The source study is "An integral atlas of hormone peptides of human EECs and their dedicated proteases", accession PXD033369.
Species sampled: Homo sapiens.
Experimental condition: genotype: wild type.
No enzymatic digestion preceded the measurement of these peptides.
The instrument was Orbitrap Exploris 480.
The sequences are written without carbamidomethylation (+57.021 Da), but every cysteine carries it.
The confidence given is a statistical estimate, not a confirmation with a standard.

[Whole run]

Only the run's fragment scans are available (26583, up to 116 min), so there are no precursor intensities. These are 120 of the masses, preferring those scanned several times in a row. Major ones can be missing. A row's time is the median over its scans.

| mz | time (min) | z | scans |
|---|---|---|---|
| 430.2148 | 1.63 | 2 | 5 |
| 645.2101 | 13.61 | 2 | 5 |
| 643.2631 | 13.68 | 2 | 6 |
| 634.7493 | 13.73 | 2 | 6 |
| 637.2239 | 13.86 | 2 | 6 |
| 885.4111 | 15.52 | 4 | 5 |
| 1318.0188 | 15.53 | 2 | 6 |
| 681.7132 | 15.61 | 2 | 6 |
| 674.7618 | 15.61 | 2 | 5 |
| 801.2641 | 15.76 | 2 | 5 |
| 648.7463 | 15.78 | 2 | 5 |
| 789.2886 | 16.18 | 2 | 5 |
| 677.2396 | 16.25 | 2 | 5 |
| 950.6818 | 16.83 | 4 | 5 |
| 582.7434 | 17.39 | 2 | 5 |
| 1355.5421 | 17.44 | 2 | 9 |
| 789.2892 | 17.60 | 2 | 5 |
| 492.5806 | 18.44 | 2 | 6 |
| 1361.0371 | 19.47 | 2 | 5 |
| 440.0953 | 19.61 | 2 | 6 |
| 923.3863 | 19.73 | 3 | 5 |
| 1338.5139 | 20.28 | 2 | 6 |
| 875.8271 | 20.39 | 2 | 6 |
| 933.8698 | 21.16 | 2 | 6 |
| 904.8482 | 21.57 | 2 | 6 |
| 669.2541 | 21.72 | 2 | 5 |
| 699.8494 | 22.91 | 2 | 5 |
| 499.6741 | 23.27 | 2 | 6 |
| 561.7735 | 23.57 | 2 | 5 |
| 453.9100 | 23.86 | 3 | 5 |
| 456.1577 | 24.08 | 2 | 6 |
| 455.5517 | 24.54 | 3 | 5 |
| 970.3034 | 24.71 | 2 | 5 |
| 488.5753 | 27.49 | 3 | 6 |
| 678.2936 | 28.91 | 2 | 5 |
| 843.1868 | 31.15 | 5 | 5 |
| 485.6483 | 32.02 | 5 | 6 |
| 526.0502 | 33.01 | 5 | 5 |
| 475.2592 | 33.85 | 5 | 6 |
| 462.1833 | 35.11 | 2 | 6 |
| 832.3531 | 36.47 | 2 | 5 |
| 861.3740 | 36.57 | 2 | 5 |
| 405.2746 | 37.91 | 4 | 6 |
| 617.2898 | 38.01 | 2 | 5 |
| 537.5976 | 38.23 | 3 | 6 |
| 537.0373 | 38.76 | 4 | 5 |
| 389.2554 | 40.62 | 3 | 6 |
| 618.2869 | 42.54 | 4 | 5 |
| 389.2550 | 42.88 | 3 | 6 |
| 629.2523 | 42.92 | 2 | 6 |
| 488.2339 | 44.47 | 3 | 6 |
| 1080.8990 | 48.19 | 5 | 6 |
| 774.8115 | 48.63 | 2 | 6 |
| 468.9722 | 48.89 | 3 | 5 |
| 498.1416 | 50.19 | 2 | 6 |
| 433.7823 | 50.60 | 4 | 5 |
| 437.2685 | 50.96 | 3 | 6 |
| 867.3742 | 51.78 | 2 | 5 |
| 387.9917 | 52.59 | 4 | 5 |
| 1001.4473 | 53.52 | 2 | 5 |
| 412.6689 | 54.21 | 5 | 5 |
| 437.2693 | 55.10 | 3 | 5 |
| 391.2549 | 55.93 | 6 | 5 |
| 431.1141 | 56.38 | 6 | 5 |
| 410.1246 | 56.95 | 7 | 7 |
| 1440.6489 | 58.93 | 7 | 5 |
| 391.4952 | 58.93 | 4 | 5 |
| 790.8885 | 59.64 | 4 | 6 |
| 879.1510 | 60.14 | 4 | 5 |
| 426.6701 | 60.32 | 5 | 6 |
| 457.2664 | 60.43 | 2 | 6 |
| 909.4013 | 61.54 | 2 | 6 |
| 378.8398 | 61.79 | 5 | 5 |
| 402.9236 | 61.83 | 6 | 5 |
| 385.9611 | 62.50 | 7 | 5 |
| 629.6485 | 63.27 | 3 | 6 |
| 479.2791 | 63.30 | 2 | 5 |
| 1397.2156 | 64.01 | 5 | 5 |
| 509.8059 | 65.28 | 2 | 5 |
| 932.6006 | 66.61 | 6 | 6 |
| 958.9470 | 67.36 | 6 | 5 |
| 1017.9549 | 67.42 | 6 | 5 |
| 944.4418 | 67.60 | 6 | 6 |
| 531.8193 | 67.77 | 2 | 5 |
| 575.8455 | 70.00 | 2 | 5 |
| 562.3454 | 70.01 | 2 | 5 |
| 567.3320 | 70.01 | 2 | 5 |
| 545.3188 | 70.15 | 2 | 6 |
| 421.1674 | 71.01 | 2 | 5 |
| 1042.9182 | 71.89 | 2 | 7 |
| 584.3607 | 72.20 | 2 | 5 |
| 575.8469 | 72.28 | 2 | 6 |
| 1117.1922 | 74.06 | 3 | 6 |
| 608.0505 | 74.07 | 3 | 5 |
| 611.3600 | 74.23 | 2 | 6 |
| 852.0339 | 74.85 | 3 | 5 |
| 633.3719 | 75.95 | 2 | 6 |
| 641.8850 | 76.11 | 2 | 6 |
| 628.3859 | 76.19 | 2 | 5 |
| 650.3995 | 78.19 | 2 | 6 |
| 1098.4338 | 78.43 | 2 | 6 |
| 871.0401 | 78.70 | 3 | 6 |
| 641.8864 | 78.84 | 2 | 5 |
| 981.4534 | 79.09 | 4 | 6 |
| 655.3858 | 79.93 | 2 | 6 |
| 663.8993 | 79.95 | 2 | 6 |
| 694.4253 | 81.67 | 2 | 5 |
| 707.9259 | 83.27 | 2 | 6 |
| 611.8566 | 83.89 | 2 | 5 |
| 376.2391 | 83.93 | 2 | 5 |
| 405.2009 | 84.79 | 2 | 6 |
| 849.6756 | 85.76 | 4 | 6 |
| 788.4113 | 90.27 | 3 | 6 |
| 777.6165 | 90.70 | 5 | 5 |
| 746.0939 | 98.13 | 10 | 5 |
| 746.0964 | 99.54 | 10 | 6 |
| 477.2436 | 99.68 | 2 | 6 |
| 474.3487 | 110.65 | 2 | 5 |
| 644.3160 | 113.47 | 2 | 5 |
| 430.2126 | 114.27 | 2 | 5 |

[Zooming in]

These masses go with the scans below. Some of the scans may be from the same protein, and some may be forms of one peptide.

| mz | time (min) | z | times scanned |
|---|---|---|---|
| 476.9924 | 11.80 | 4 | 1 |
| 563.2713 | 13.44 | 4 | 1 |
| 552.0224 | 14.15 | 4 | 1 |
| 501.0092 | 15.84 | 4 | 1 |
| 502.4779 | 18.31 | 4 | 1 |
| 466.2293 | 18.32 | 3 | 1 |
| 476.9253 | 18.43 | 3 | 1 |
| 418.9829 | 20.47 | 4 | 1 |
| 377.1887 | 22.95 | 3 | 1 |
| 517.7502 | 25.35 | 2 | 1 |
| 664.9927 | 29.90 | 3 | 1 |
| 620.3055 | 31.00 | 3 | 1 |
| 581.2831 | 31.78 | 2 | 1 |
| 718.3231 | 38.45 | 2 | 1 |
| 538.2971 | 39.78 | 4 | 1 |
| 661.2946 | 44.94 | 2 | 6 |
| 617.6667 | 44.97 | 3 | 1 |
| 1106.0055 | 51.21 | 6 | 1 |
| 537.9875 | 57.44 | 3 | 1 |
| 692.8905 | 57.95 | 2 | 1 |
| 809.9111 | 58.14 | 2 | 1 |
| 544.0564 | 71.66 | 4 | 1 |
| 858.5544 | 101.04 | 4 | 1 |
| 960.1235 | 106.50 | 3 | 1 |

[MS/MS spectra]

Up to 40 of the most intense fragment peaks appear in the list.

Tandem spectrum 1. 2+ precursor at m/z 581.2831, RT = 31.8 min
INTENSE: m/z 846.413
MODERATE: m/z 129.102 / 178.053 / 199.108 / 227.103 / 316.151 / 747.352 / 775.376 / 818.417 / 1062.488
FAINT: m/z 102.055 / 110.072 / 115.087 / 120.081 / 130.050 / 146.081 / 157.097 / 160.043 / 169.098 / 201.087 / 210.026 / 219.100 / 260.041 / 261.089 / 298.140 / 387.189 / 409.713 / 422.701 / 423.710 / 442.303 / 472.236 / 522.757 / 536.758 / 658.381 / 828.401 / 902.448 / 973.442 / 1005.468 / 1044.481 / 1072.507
Proposed sequence: VGGERFEAPEA, probability 0.99
From: Actin-related protein 2 (ACTR2, P61160)
Peaks accounted for:
102.055,immonium E
120.081,immonium F
129.102,a2
157.097,b2
169.098,internal AP
199.108,internal PE-CO
201.087,y2-H2O
219.100,y2
227.103,internal PE
298.140,y3-H2O
316.151,y3
387.189,y4
423.710,b8++
472.236,b9++
536.758,b10++
775.376,b7
818.417,a8
828.401,b8-H2O
846.413,b8
1005.468,y9
1044.481,y10-H2O
1062.488,y10
1072.507,b10

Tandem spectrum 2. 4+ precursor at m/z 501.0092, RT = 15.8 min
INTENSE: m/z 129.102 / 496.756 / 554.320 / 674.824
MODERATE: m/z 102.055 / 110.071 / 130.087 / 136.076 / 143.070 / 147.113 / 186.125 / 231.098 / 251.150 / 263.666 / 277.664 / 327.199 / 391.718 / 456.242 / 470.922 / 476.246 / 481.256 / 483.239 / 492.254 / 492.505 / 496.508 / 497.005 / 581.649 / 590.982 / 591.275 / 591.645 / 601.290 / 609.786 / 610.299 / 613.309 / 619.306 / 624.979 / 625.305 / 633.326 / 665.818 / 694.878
Proposed sequence: LRFHVEEEGKGKDASGNK, probability 0.99
From: Phosphoglycerate kinase 1 (PGK1, P00558)
Peaks accounted for:
102.055,immonium E
110.071,immonium H
129.102,y1-H2O
130.087,y1-NH3
147.113,y1
186.125,internal GK
277.664,b4++
327.199,b5++
391.718,b6++
456.242,b7++
470.922,b12+++
476.246,y5
481.256,y10++
483.239,y14+++
496.508,precursor-H2O++++
496.756,precursor-NH3++++
497.005,precursor-NH3++++ isotope
554.320,b4
591.275,y6
601.290,y12-H2O++
610.299,y12++
633.326,b11-NH3++
665.818,y13-H2O++
674.824,y13++

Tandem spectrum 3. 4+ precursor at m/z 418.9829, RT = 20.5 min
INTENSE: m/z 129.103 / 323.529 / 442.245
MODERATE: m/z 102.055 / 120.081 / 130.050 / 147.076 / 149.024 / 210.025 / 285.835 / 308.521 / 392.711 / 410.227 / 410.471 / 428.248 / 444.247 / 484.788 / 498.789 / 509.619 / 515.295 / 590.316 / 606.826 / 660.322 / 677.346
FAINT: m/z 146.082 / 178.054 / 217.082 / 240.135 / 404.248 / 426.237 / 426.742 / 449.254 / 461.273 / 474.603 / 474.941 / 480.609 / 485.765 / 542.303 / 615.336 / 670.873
Proposed sequence: [Gln->pyro-Glu]-QRKKEMVLSEKVSQ, probability 0.99
From: Dolichyl-diphosphooligosaccharide--protein glycosyltransferase subunit MAGT1 (MAGT1, Q9H0U3)
Peaks accounted for:
102.055,immonium E
130.050,y1-NH3
147.076,y1
217.082,y2-NH3
392.711,b6++
442.245,b7++
444.247,y4-NH3
461.273,y4
480.609,b12+++
498.789,b8++
509.619,b13+++
542.303,b9++
590.316,y5
606.826,b10++
660.322,y6-NH3
670.873,b11++
677.346,y6

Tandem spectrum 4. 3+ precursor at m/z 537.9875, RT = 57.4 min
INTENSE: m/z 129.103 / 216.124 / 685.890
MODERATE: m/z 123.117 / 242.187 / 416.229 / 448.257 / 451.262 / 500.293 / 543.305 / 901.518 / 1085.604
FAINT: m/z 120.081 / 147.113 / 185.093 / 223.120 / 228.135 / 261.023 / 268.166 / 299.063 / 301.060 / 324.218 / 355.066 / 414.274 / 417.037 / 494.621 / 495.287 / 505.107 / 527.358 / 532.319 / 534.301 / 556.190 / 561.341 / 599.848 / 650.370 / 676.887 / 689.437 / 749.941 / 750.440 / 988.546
Proposed sequence: LKATLPSPDKLPGFK, probability 0.99
From: Ubiquitin-like modifier-activating enzyme 1 (UBA1, P22314)
Peaks accounted for:
120.081,immonium F
129.103,y1-H2O
147.113,y1
185.093,internal PS
242.187,b2
268.166,internal LPG
414.274,b4
448.257,y4
451.262,y8++
500.293,y14+++
527.358,b5
532.319,precursor-NH3+++
534.301,y10-H2O++
543.305,y10++
561.341,y5
599.848,y11++
650.370,y12++
676.887,y13-H2O++
685.890,y13++
689.437,y6
749.941,y14++
750.440,y14++ isotope
901.518,y8
988.546,y9
1085.604,y10

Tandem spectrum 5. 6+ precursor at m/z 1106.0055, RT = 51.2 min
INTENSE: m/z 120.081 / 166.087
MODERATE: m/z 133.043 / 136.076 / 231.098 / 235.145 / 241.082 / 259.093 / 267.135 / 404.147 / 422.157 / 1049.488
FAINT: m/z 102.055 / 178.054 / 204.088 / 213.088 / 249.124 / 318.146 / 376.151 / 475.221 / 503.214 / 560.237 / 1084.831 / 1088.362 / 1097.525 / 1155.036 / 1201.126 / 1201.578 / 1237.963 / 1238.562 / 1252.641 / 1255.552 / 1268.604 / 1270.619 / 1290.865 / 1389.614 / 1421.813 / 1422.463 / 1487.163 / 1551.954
Proposed sequence: not identified

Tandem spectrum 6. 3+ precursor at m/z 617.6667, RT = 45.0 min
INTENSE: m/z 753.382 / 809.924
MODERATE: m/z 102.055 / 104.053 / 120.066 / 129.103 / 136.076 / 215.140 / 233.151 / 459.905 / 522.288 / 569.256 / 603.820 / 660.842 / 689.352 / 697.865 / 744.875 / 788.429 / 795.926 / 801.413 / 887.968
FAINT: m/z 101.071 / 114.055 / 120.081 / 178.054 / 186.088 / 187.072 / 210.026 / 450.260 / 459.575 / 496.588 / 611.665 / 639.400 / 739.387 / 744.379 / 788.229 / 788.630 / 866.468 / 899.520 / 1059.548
Proposed sequence: AKRPVSPYSGYNGQLLT, probability 0.99
From: G-protein coupled receptor family C group 5 member C (GPRC5C, Q9NQ84)
Peaks accounted for:
101.071,immonium Q
102.055,y1-H2O
120.066,y1
136.076,immonium Y
186.088,internal GQ
215.140,y2-H2O
233.151,y2
450.260,b8++
522.288,b10++
603.820,b11++
611.665,precursor-H2O+++
639.400,b6
660.842,b12++
689.352,b13++
744.379,b14-H2O++
744.875,b14-NH3++
753.382,b14++
801.413,b15-NH3++
809.924,b15++
866.468,b16++
899.520,b8

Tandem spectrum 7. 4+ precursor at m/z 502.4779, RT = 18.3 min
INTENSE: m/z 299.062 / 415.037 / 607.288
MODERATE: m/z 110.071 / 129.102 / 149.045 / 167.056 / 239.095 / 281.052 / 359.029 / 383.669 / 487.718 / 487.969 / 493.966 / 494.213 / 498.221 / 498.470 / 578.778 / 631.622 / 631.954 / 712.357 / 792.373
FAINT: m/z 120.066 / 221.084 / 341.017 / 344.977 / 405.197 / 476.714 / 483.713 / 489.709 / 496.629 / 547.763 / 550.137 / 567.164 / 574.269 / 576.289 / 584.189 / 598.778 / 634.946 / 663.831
Proposed sequence: NGDHCPLGPGRCCRLHT, probability 0.99
From: Growth/differentiation factor 15 (GDF15, Q99988)
Peaks accounted for:
110.071,immonium H
120.066,y1
405.197,y10+++
494.213,b10-H2O++
498.221,precursor-NH3++++
498.470,precursor-NH3++++ isotope
567.164,b5-NH3
574.269,y14+++
578.778,y9++
584.189,b5
598.778,y10-NH3++
607.288,y10++
631.622,y16+++
631.954,y16+++ isotope
663.831,y11++
712.357,y12++
792.373,y13++

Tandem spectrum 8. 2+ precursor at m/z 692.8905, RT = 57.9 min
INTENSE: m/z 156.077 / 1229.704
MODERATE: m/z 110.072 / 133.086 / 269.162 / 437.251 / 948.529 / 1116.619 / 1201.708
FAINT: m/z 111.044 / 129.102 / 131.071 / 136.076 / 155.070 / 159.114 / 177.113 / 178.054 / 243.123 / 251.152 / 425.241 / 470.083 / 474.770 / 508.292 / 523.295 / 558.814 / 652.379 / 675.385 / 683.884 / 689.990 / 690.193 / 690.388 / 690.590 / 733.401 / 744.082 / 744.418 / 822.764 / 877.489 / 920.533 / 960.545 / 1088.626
Proposed sequence: [Gln->pyro-Glu]-QLSLARPQAPALH, probability 0.99
From: Growth/differentiation factor 15 (GDF15, Q99988)
Peaks accounted for:
110.072,immonium H
156.077,y1
251.152,y2-H2O
269.162,y2
425.241,b4
437.251,y4
474.770,b9++
508.292,y5
523.295,b10++
558.814,b11++
652.379,b6
683.884,precursor-H2O++
733.401,y7
877.489,b8
920.533,a9
948.529,b9
960.545,y9
1088.626,a11
1116.619,b11
1201.708,a12
1229.704,b12

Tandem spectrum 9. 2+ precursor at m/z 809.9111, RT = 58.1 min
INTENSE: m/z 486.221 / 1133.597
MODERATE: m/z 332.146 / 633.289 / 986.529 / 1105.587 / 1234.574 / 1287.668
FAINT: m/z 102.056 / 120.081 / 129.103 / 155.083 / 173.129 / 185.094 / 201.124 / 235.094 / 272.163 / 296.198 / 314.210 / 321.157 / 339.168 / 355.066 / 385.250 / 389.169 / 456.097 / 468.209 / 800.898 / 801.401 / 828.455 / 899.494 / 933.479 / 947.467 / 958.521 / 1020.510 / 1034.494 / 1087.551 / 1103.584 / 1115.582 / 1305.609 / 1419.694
Proposed sequence: LSLAEASRASFPGPSE, probability 0.99
From: Growth/differentiation factor 15 (GDF15, Q99988)
Peaks accounted for:
102.056,immonium E
120.081,immonium F
155.083,internal PG
173.129,a2
185.094,internal PS
201.124,b2
235.094,y2
272.163,internal SLA
296.198,b3-H2O
314.210,b3
332.146,y3
339.168,internal PGPS
389.169,y4
468.209,y5-H2O
486.221,y5
633.289,y6
800.898,precursor-H2O++
801.401,precursor-NH3++
828.455,b8
899.494,b9
947.467,y9
986.529,b10
1034.494,y10
1115.582,b11-H2O
1133.597,b11
1234.574,y12
1287.668,b13
1305.609,y13

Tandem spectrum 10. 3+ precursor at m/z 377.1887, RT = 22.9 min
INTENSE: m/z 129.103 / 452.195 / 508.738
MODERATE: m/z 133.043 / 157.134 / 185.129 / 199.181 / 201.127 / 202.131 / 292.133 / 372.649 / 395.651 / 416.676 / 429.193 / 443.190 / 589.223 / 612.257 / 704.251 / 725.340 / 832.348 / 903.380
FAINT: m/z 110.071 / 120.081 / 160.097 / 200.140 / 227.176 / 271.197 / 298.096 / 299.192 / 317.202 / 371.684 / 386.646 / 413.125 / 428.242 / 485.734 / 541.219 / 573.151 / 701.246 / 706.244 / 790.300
Proposed sequence: LLAKDCHCI, probability 0.99
From: Growth/differentiation factor 15 (GDF15, Q99988)
Peaks accounted for:
110.071,immonium H
133.043,immonium C(cam)
157.134,internal LA-CO
185.129,internal LA
199.181,a2
200.140,internal AK
227.176,b2
292.133,y2
298.096,internal CH
413.125,internal DCH
416.676,y6++
429.193,y3
443.190,y7-H2O++
452.195,y7++
508.738,y8++
541.219,internal KDCH
589.223,y4
704.251,y5
832.348,y6
903.380,y7

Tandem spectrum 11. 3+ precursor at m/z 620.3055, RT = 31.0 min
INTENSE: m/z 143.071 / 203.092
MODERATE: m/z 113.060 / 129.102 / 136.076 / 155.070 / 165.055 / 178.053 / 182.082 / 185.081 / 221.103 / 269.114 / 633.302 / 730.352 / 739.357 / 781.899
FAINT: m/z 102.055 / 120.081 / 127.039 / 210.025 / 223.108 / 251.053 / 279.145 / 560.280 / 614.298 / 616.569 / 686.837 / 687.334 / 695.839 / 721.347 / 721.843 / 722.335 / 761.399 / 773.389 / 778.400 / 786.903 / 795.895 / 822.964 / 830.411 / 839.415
Proposed sequence: RSPYEKVSAGNGGSSLSY, probability 0.90
From: Mucin-1 (MUC1, P15941)
Peaks accounted for:
102.055,immonium E
136.076,immonium Y
182.082,y1
269.114,y2
614.298,precursor-H2O+++
633.302,b5
686.837,b14-H2O++
687.334,b14-NH3++
695.839,b14++
730.352,b15-H2O++
739.357,b15++
761.399,b6
795.895,b16++
830.411,b17-H2O++
839.415,b17++

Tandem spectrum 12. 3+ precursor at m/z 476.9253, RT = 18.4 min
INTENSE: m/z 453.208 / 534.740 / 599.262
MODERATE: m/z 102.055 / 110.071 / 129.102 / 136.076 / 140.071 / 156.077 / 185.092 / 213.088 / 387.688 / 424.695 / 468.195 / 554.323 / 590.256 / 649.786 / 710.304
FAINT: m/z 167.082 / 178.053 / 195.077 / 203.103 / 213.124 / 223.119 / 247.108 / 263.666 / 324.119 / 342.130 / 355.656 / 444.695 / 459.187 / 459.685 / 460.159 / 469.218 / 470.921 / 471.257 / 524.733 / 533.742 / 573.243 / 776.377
Proposed sequence: LRFHVEEEGKGK, probability 0.60
From: Phosphoglycerate kinase 1 (PGK1, P00558), if the peptide is right
Peaks accounted for:
102.055,immonium E
110.071,immonium H
129.102,y1-H2O
470.921,precursor-H2O+++
471.257,precursor-NH3+++
554.323,b4
776.377,y7

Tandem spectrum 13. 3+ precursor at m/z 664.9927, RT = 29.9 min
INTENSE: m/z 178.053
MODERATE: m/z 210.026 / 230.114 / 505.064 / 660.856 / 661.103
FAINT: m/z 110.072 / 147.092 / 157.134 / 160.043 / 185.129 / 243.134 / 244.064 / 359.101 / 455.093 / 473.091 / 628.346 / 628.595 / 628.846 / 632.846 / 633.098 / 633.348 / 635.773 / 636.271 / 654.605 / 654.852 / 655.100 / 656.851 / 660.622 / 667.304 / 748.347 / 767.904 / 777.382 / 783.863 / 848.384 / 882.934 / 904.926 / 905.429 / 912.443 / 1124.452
Proposed sequence: LAIEASEAAEQGRPPEHTS, probability 0.90
From: Importin subunit beta-1 (KPNB1, Q14974)
Peaks accounted for:
110.072,immonium H
157.134,a2
185.129,b2
667.304,y6
748.347,y14++
783.863,y15++
848.384,y16++
904.926,y17++
905.429,y17++ isotope

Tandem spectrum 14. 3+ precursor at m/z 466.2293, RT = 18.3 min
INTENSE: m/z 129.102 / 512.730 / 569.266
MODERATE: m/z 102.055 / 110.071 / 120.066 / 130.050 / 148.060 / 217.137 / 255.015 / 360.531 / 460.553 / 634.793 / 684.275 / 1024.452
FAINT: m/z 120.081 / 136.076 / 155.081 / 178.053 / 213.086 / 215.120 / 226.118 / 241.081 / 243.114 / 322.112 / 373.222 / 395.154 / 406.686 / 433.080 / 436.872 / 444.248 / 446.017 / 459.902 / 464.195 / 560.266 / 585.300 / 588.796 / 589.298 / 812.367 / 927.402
Proposed sequence: KMLPDKDCRYA, probability 0.99
From: Cofilin-1 (CFL1, P23528)
Peaks accounted for:
136.076,immonium Y
213.086,internal PD
243.114,b2-NH3
373.222,b3
406.686,y6++
460.553,precursor-NH3+++
464.195,y7++
512.730,y8++
560.266,y9-H2O++
569.266,y9++
585.300,b5
634.793,y10++
684.275,y5
812.367,y6
927.402,y7
1024.452,y8

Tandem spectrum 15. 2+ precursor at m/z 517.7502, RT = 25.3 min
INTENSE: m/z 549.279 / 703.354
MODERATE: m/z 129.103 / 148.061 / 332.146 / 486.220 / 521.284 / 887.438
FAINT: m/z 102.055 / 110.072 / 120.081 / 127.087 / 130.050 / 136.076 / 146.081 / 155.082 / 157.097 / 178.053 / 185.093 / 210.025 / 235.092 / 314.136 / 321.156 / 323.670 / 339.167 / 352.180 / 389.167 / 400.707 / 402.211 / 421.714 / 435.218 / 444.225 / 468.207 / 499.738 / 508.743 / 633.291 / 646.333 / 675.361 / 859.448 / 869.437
Relative to scan 9, the neutral mass is about 584.32 Da lighter. Recurring here: that scan's y2, y3, y4, y5 and y6. Shifted by that mass: scan 9's b10 to 402.211 (b4 here), b11 to 549.279 (b5 here), b13 to 703.354 (b7 here).
Proposed sequence: SRASFPGPSE, probability 0.99
From: Growth/differentiation factor 15 (GDF15, Q99988)
Peaks accounted for:
102.055,immonium E
120.081,immonium F
127.087,internal PG-CO
130.050,y1-H2O
148.061,y1
155.082,internal PG
157.097,internal PS-CO
185.093,internal PS
235.092,y2
314.136,y3-H2O
323.670,b6++
332.146,y3
339.167,internal PGPS
352.180,b7++
389.167,y4
400.707,b8++
402.211,b4
435.218,b9-H2O++
444.225,b9++
468.207,y5-H2O
486.220,y5
508.743,precursor-H2O++
521.284,a5
549.279,b5
633.291,y6
646.333,b6
675.361,a7
703.354,b7
859.448,a9
887.438,b9

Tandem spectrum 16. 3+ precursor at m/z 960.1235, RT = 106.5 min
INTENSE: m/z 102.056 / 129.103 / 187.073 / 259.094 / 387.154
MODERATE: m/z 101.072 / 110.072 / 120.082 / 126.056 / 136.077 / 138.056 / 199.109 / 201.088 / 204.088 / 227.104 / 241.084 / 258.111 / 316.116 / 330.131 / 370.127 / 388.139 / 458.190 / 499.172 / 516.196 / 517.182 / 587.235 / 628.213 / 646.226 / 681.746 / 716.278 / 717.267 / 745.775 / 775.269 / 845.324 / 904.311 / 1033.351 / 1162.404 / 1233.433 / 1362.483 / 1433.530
Proposed sequence: EEEEEEEEQIKAFQEKQKRWQQ, probability 0.90
From: Protein FAM9A (FAM9A, Q8IZU1)
Peaks accounted for:
101.072,immonium Q
102.056,a1
120.082,immonium F
241.084,b2-H2O
258.111,y2-NH3
259.094,b2
370.127,b3-H2O
387.154,internal EEQ
388.139,b3
499.172,b4-H2O
516.196,internal EEEQ
517.182,b4
628.213,b5-H2O
646.226,b5
775.269,b6
904.311,b7
1033.351,b8

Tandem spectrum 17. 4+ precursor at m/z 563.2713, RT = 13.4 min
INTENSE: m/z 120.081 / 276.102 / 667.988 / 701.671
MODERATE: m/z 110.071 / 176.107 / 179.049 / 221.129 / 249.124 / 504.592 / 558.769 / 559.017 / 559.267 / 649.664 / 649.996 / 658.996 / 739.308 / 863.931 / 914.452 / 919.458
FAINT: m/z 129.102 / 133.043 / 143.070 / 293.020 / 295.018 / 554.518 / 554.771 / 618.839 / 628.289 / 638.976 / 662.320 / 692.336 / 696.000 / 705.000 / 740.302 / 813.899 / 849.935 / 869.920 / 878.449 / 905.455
Proposed sequence: FTSCKDKKEIRACNVHPC, probability 0.99
From: Spondin-1 (SPON1, Q9HCB6)
Peaks accounted for:
110.071,immonium H
120.081,immonium F
133.043,immonium C(cam)
179.049,y1
221.129,a2
249.124,b2
276.102,y2
504.592,y12+++
558.769,precursor-H2O++++
559.017,precursor-NH3++++
559.267,precursor-NH3++++ isotope
628.289,y10++
638.976,y15+++
658.996,b16+++
667.988,y16+++
692.336,y11++
701.671,y17+++
739.308,b6
813.899,y13++
869.920,b14++
919.458,b15++

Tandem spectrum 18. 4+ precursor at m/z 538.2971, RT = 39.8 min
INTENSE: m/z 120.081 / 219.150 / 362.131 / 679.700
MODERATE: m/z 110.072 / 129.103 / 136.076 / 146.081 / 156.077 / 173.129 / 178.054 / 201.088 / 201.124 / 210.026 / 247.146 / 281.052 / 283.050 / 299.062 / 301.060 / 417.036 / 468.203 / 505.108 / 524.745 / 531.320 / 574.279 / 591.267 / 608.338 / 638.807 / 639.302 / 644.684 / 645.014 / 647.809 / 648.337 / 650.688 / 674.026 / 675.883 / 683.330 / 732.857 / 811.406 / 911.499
Proposed sequence: LSQDDIKGIQKLYGKRSNS, probability 0.90
From: Matrilysin (MMP7, P09237)
Peaks accounted for:
136.076,immonium Y
173.129,a2
201.124,b2
531.320,y14+++
648.337,y6
650.688,y17+++
675.883,y12++
679.700,y18+++
811.406,y7
911.499,y16++

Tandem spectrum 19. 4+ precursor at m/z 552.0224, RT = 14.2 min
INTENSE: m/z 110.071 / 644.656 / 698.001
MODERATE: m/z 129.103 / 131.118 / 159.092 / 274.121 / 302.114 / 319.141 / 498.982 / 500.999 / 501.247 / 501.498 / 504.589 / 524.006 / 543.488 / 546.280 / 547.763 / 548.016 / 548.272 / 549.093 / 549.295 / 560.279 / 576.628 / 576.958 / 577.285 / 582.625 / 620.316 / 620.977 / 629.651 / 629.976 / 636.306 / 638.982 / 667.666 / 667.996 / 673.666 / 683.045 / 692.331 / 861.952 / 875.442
Proposed sequence: LCSHRPAPGRPPTHNAHNW, probability 0.90
From: Soluble calcium-activated nucleotidase 1 (CANT1, Q8WVQ1)
Peaks accounted for:
110.071,immonium H
159.092,immonium W
274.121,b2
302.114,y2-NH3
319.141,y2
547.763,precursor-NH3++++
548.016,precursor-NH3++++ isotope
548.272,precursor-NH3++++ 2nd isotope
560.279,b15+++
629.651,b17+++
636.306,b5-H2O
644.656,y17+++
667.666,b18+++
667.996,b18+++ isotope
692.331,y12++
698.001,y18+++
875.442,b16++

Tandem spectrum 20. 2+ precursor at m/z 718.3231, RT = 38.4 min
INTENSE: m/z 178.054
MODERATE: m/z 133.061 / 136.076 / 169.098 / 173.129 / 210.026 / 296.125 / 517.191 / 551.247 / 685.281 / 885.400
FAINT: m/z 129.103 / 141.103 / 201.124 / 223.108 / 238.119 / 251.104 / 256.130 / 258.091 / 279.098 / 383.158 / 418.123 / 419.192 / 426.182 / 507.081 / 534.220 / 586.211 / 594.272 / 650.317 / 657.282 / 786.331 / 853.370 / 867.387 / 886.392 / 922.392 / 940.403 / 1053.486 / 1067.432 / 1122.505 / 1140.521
Proposed sequence: TVPAPCCVPASYN, probability 0.99
From: Growth/differentiation factor 15 (GDF15, Q99988)
Peaks accounted for:
133.061,y1
136.076,immonium Y
141.103,internal PA-CO
169.098,internal PA
173.129,a2
201.124,b2
223.108,internal SY-CO
238.119,internal PAS-H2O
251.104,internal SY
256.130,internal PAS
258.091,internal PC
279.098,y2-NH3
296.125,y2
383.158,y3
418.123,internal PCC
419.192,internal PASY
426.182,internal PAPC
517.191,internal PCCV
534.220,y5-NH3
551.247,y5
586.211,internal PAPCC
650.317,y6
685.281,internal PAPCCV
786.331,b7
867.387,b8-H2O
885.400,b8
1053.486,b10
1067.432,y9
1122.505,b11-H2O
1140.521,b11

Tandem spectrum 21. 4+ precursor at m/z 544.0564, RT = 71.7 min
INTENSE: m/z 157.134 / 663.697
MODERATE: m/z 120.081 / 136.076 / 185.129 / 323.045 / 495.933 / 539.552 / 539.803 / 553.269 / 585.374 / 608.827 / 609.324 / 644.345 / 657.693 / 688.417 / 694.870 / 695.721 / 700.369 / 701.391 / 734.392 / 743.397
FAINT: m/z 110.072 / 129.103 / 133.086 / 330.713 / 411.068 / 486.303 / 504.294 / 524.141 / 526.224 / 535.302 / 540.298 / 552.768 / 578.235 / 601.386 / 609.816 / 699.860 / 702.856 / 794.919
Proposed sequence: ALFRLSPTASRSWDVTRPL, probability 0.99
From: Growth/differentiation factor 15 (GDF15, Q99988)
Peaks accounted for:
120.081,immonium F
157.134,a2
185.129,b2
486.303,y4
495.933,y13+++
504.294,internal FRLS
539.552,precursor-H2O++++
539.803,precursor-NH3++++
585.374,y5
601.386,b5
608.827,y10++
609.324,y10++ isotope
644.345,y11++
663.697,y17+++
688.417,b6
694.870,y12++
701.391,y18+++
734.392,y13-H2O++
743.397,y13++
794.919,b14++

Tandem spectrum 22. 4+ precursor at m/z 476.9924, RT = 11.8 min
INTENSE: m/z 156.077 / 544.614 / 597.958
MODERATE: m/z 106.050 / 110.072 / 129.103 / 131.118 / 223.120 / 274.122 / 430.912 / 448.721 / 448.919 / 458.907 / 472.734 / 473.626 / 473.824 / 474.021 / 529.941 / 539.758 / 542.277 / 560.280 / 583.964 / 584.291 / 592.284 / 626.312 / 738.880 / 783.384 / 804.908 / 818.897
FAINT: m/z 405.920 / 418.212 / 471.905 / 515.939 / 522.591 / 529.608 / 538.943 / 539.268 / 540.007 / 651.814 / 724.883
Compared with scan 19, this peptide measures about 300.12 Da lighter. Shared peaks include scan 19's b2 and b15+++. Shifted by that mass, divided by the ion's charge: scan 19's y12++ to 542.277 (y10++ here), y17+++ to 544.614 (y15+++ here), y18+++ to 597.958 (y16+++ here).
Proposed sequence: LCSHRPAPGRPPTHNAH, probability 0.90
From: Soluble calcium-activated nucleotidase 1 (CANT1, Q8WVQ1)
Peaks accounted for:
110.072,immonium H
156.077,y1
274.122,b2
448.721,y16++++
472.734,precursor-NH3++++
542.277,y10++
544.614,y15+++
560.280,b15+++
583.964,b16+++
597.958,y16+++

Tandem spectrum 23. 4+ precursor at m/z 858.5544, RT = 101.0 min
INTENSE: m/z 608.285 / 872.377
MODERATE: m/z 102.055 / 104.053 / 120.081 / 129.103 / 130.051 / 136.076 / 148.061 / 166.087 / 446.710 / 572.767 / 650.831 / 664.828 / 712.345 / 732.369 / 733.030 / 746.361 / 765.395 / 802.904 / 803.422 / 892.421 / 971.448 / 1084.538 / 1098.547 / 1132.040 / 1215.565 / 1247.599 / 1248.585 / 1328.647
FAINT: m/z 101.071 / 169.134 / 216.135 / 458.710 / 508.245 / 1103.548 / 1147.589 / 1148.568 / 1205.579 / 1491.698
Proposed sequence: unidentified

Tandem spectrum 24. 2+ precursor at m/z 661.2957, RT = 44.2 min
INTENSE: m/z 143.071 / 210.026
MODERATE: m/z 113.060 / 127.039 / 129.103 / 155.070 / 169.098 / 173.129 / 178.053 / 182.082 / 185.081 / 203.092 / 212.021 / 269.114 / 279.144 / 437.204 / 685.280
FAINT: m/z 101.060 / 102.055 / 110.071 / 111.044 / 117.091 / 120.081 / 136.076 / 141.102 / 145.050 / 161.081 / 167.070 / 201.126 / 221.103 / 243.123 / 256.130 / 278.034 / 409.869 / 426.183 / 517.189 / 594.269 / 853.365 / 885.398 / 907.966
Proposed sequence: TVPAPCCVPASY, probability 0.90
From: Growth/differentiation factor 15 (GDF15, Q99988)
Peaks accounted for:
136.076,immonium Y
173.129,a2
182.082,y1
201.126,b2
269.114,y2
437.204,y4
885.398,b8

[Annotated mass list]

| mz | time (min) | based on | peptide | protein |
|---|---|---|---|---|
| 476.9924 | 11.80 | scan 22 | LCSHRPAPGRPPTHNAH | CANT1 |
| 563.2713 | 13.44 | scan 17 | FTSCKDKKEIRACNVHPC | SPON1 |
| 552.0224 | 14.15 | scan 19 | LCSHRPAPGRPPTHNAHNW | CANT1 |
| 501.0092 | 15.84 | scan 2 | LRFHVEEEGKGKDASGNK | PGK1 |
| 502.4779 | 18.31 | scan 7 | NGDHCPLGPGRCCRLHT | GDF15 |
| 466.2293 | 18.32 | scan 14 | KMLPDKDCRYA | CFL1 |
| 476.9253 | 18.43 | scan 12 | LRFHVEEEGKGK (uncertain) | PGK1, if the peptide is right |
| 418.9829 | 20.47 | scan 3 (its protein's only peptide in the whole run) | [Gln->pyro-Glu]-QRKKEMVLSEKVSQ | MAGT1 (rests on one peptide) |
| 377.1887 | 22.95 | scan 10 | LLAKDCHCI | GDF15 |
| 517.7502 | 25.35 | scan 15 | SRASFPGPSE | GDF15 |
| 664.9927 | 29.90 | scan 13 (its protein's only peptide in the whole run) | LAIEASEAAEQGRPPEHTS | KPNB1 (rests on one peptide) |
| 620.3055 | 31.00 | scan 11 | RSPYEKVSAGNGGSSLSY | MUC1 |
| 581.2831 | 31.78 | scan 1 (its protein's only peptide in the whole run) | VGGERFEAPEA | ACTR2 (rests on one peptide) |
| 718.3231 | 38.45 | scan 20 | TVPAPCCVPASYN | GDF15 |
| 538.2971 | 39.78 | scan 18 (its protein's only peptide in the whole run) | LSQDDIKGIQKLYGKRSNS | MMP7 (rests on one peptide) |
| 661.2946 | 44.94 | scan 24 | TVPAPCCVPASY | GDF15 |
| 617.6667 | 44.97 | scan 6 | AKRPVSPYSGYNGQLLT | GPRC5C |
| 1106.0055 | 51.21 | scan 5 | unlabelled | - |
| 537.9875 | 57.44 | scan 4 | LKATLPSPDKLPGFK | UBA1 |
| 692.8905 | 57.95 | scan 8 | [Gln->pyro-Glu]-QLSLARPQAPALH | GDF15 |
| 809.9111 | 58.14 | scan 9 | LSLAEASRASFPGPSE | GDF15 |
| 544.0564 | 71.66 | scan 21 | ALFRLSPTASRSWDVTRPL | GDF15 |
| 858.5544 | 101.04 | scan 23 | unlabelled | - |
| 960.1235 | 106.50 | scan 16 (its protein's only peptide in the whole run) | EEEEEEEEQIKAFQEKQKRWQQ | FAM9A (rests on one peptide) |

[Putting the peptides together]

- Scans 7, 8, 9, 10, 15, 20, 21 and 24: 8 peptides of Growth/differentiation factor 15 (GDF15, Q99988). These scans cover residues 30-45, 123-141, 144-156, 199-215, 268-280 and 300-308 of its 308 residues.
- Scans 19 and 22: 2 peptides of Soluble calcium-activated nucleotidase 1 (CANT1, Q8WVQ1). These scans cover residues 59-77 of its 401 residues.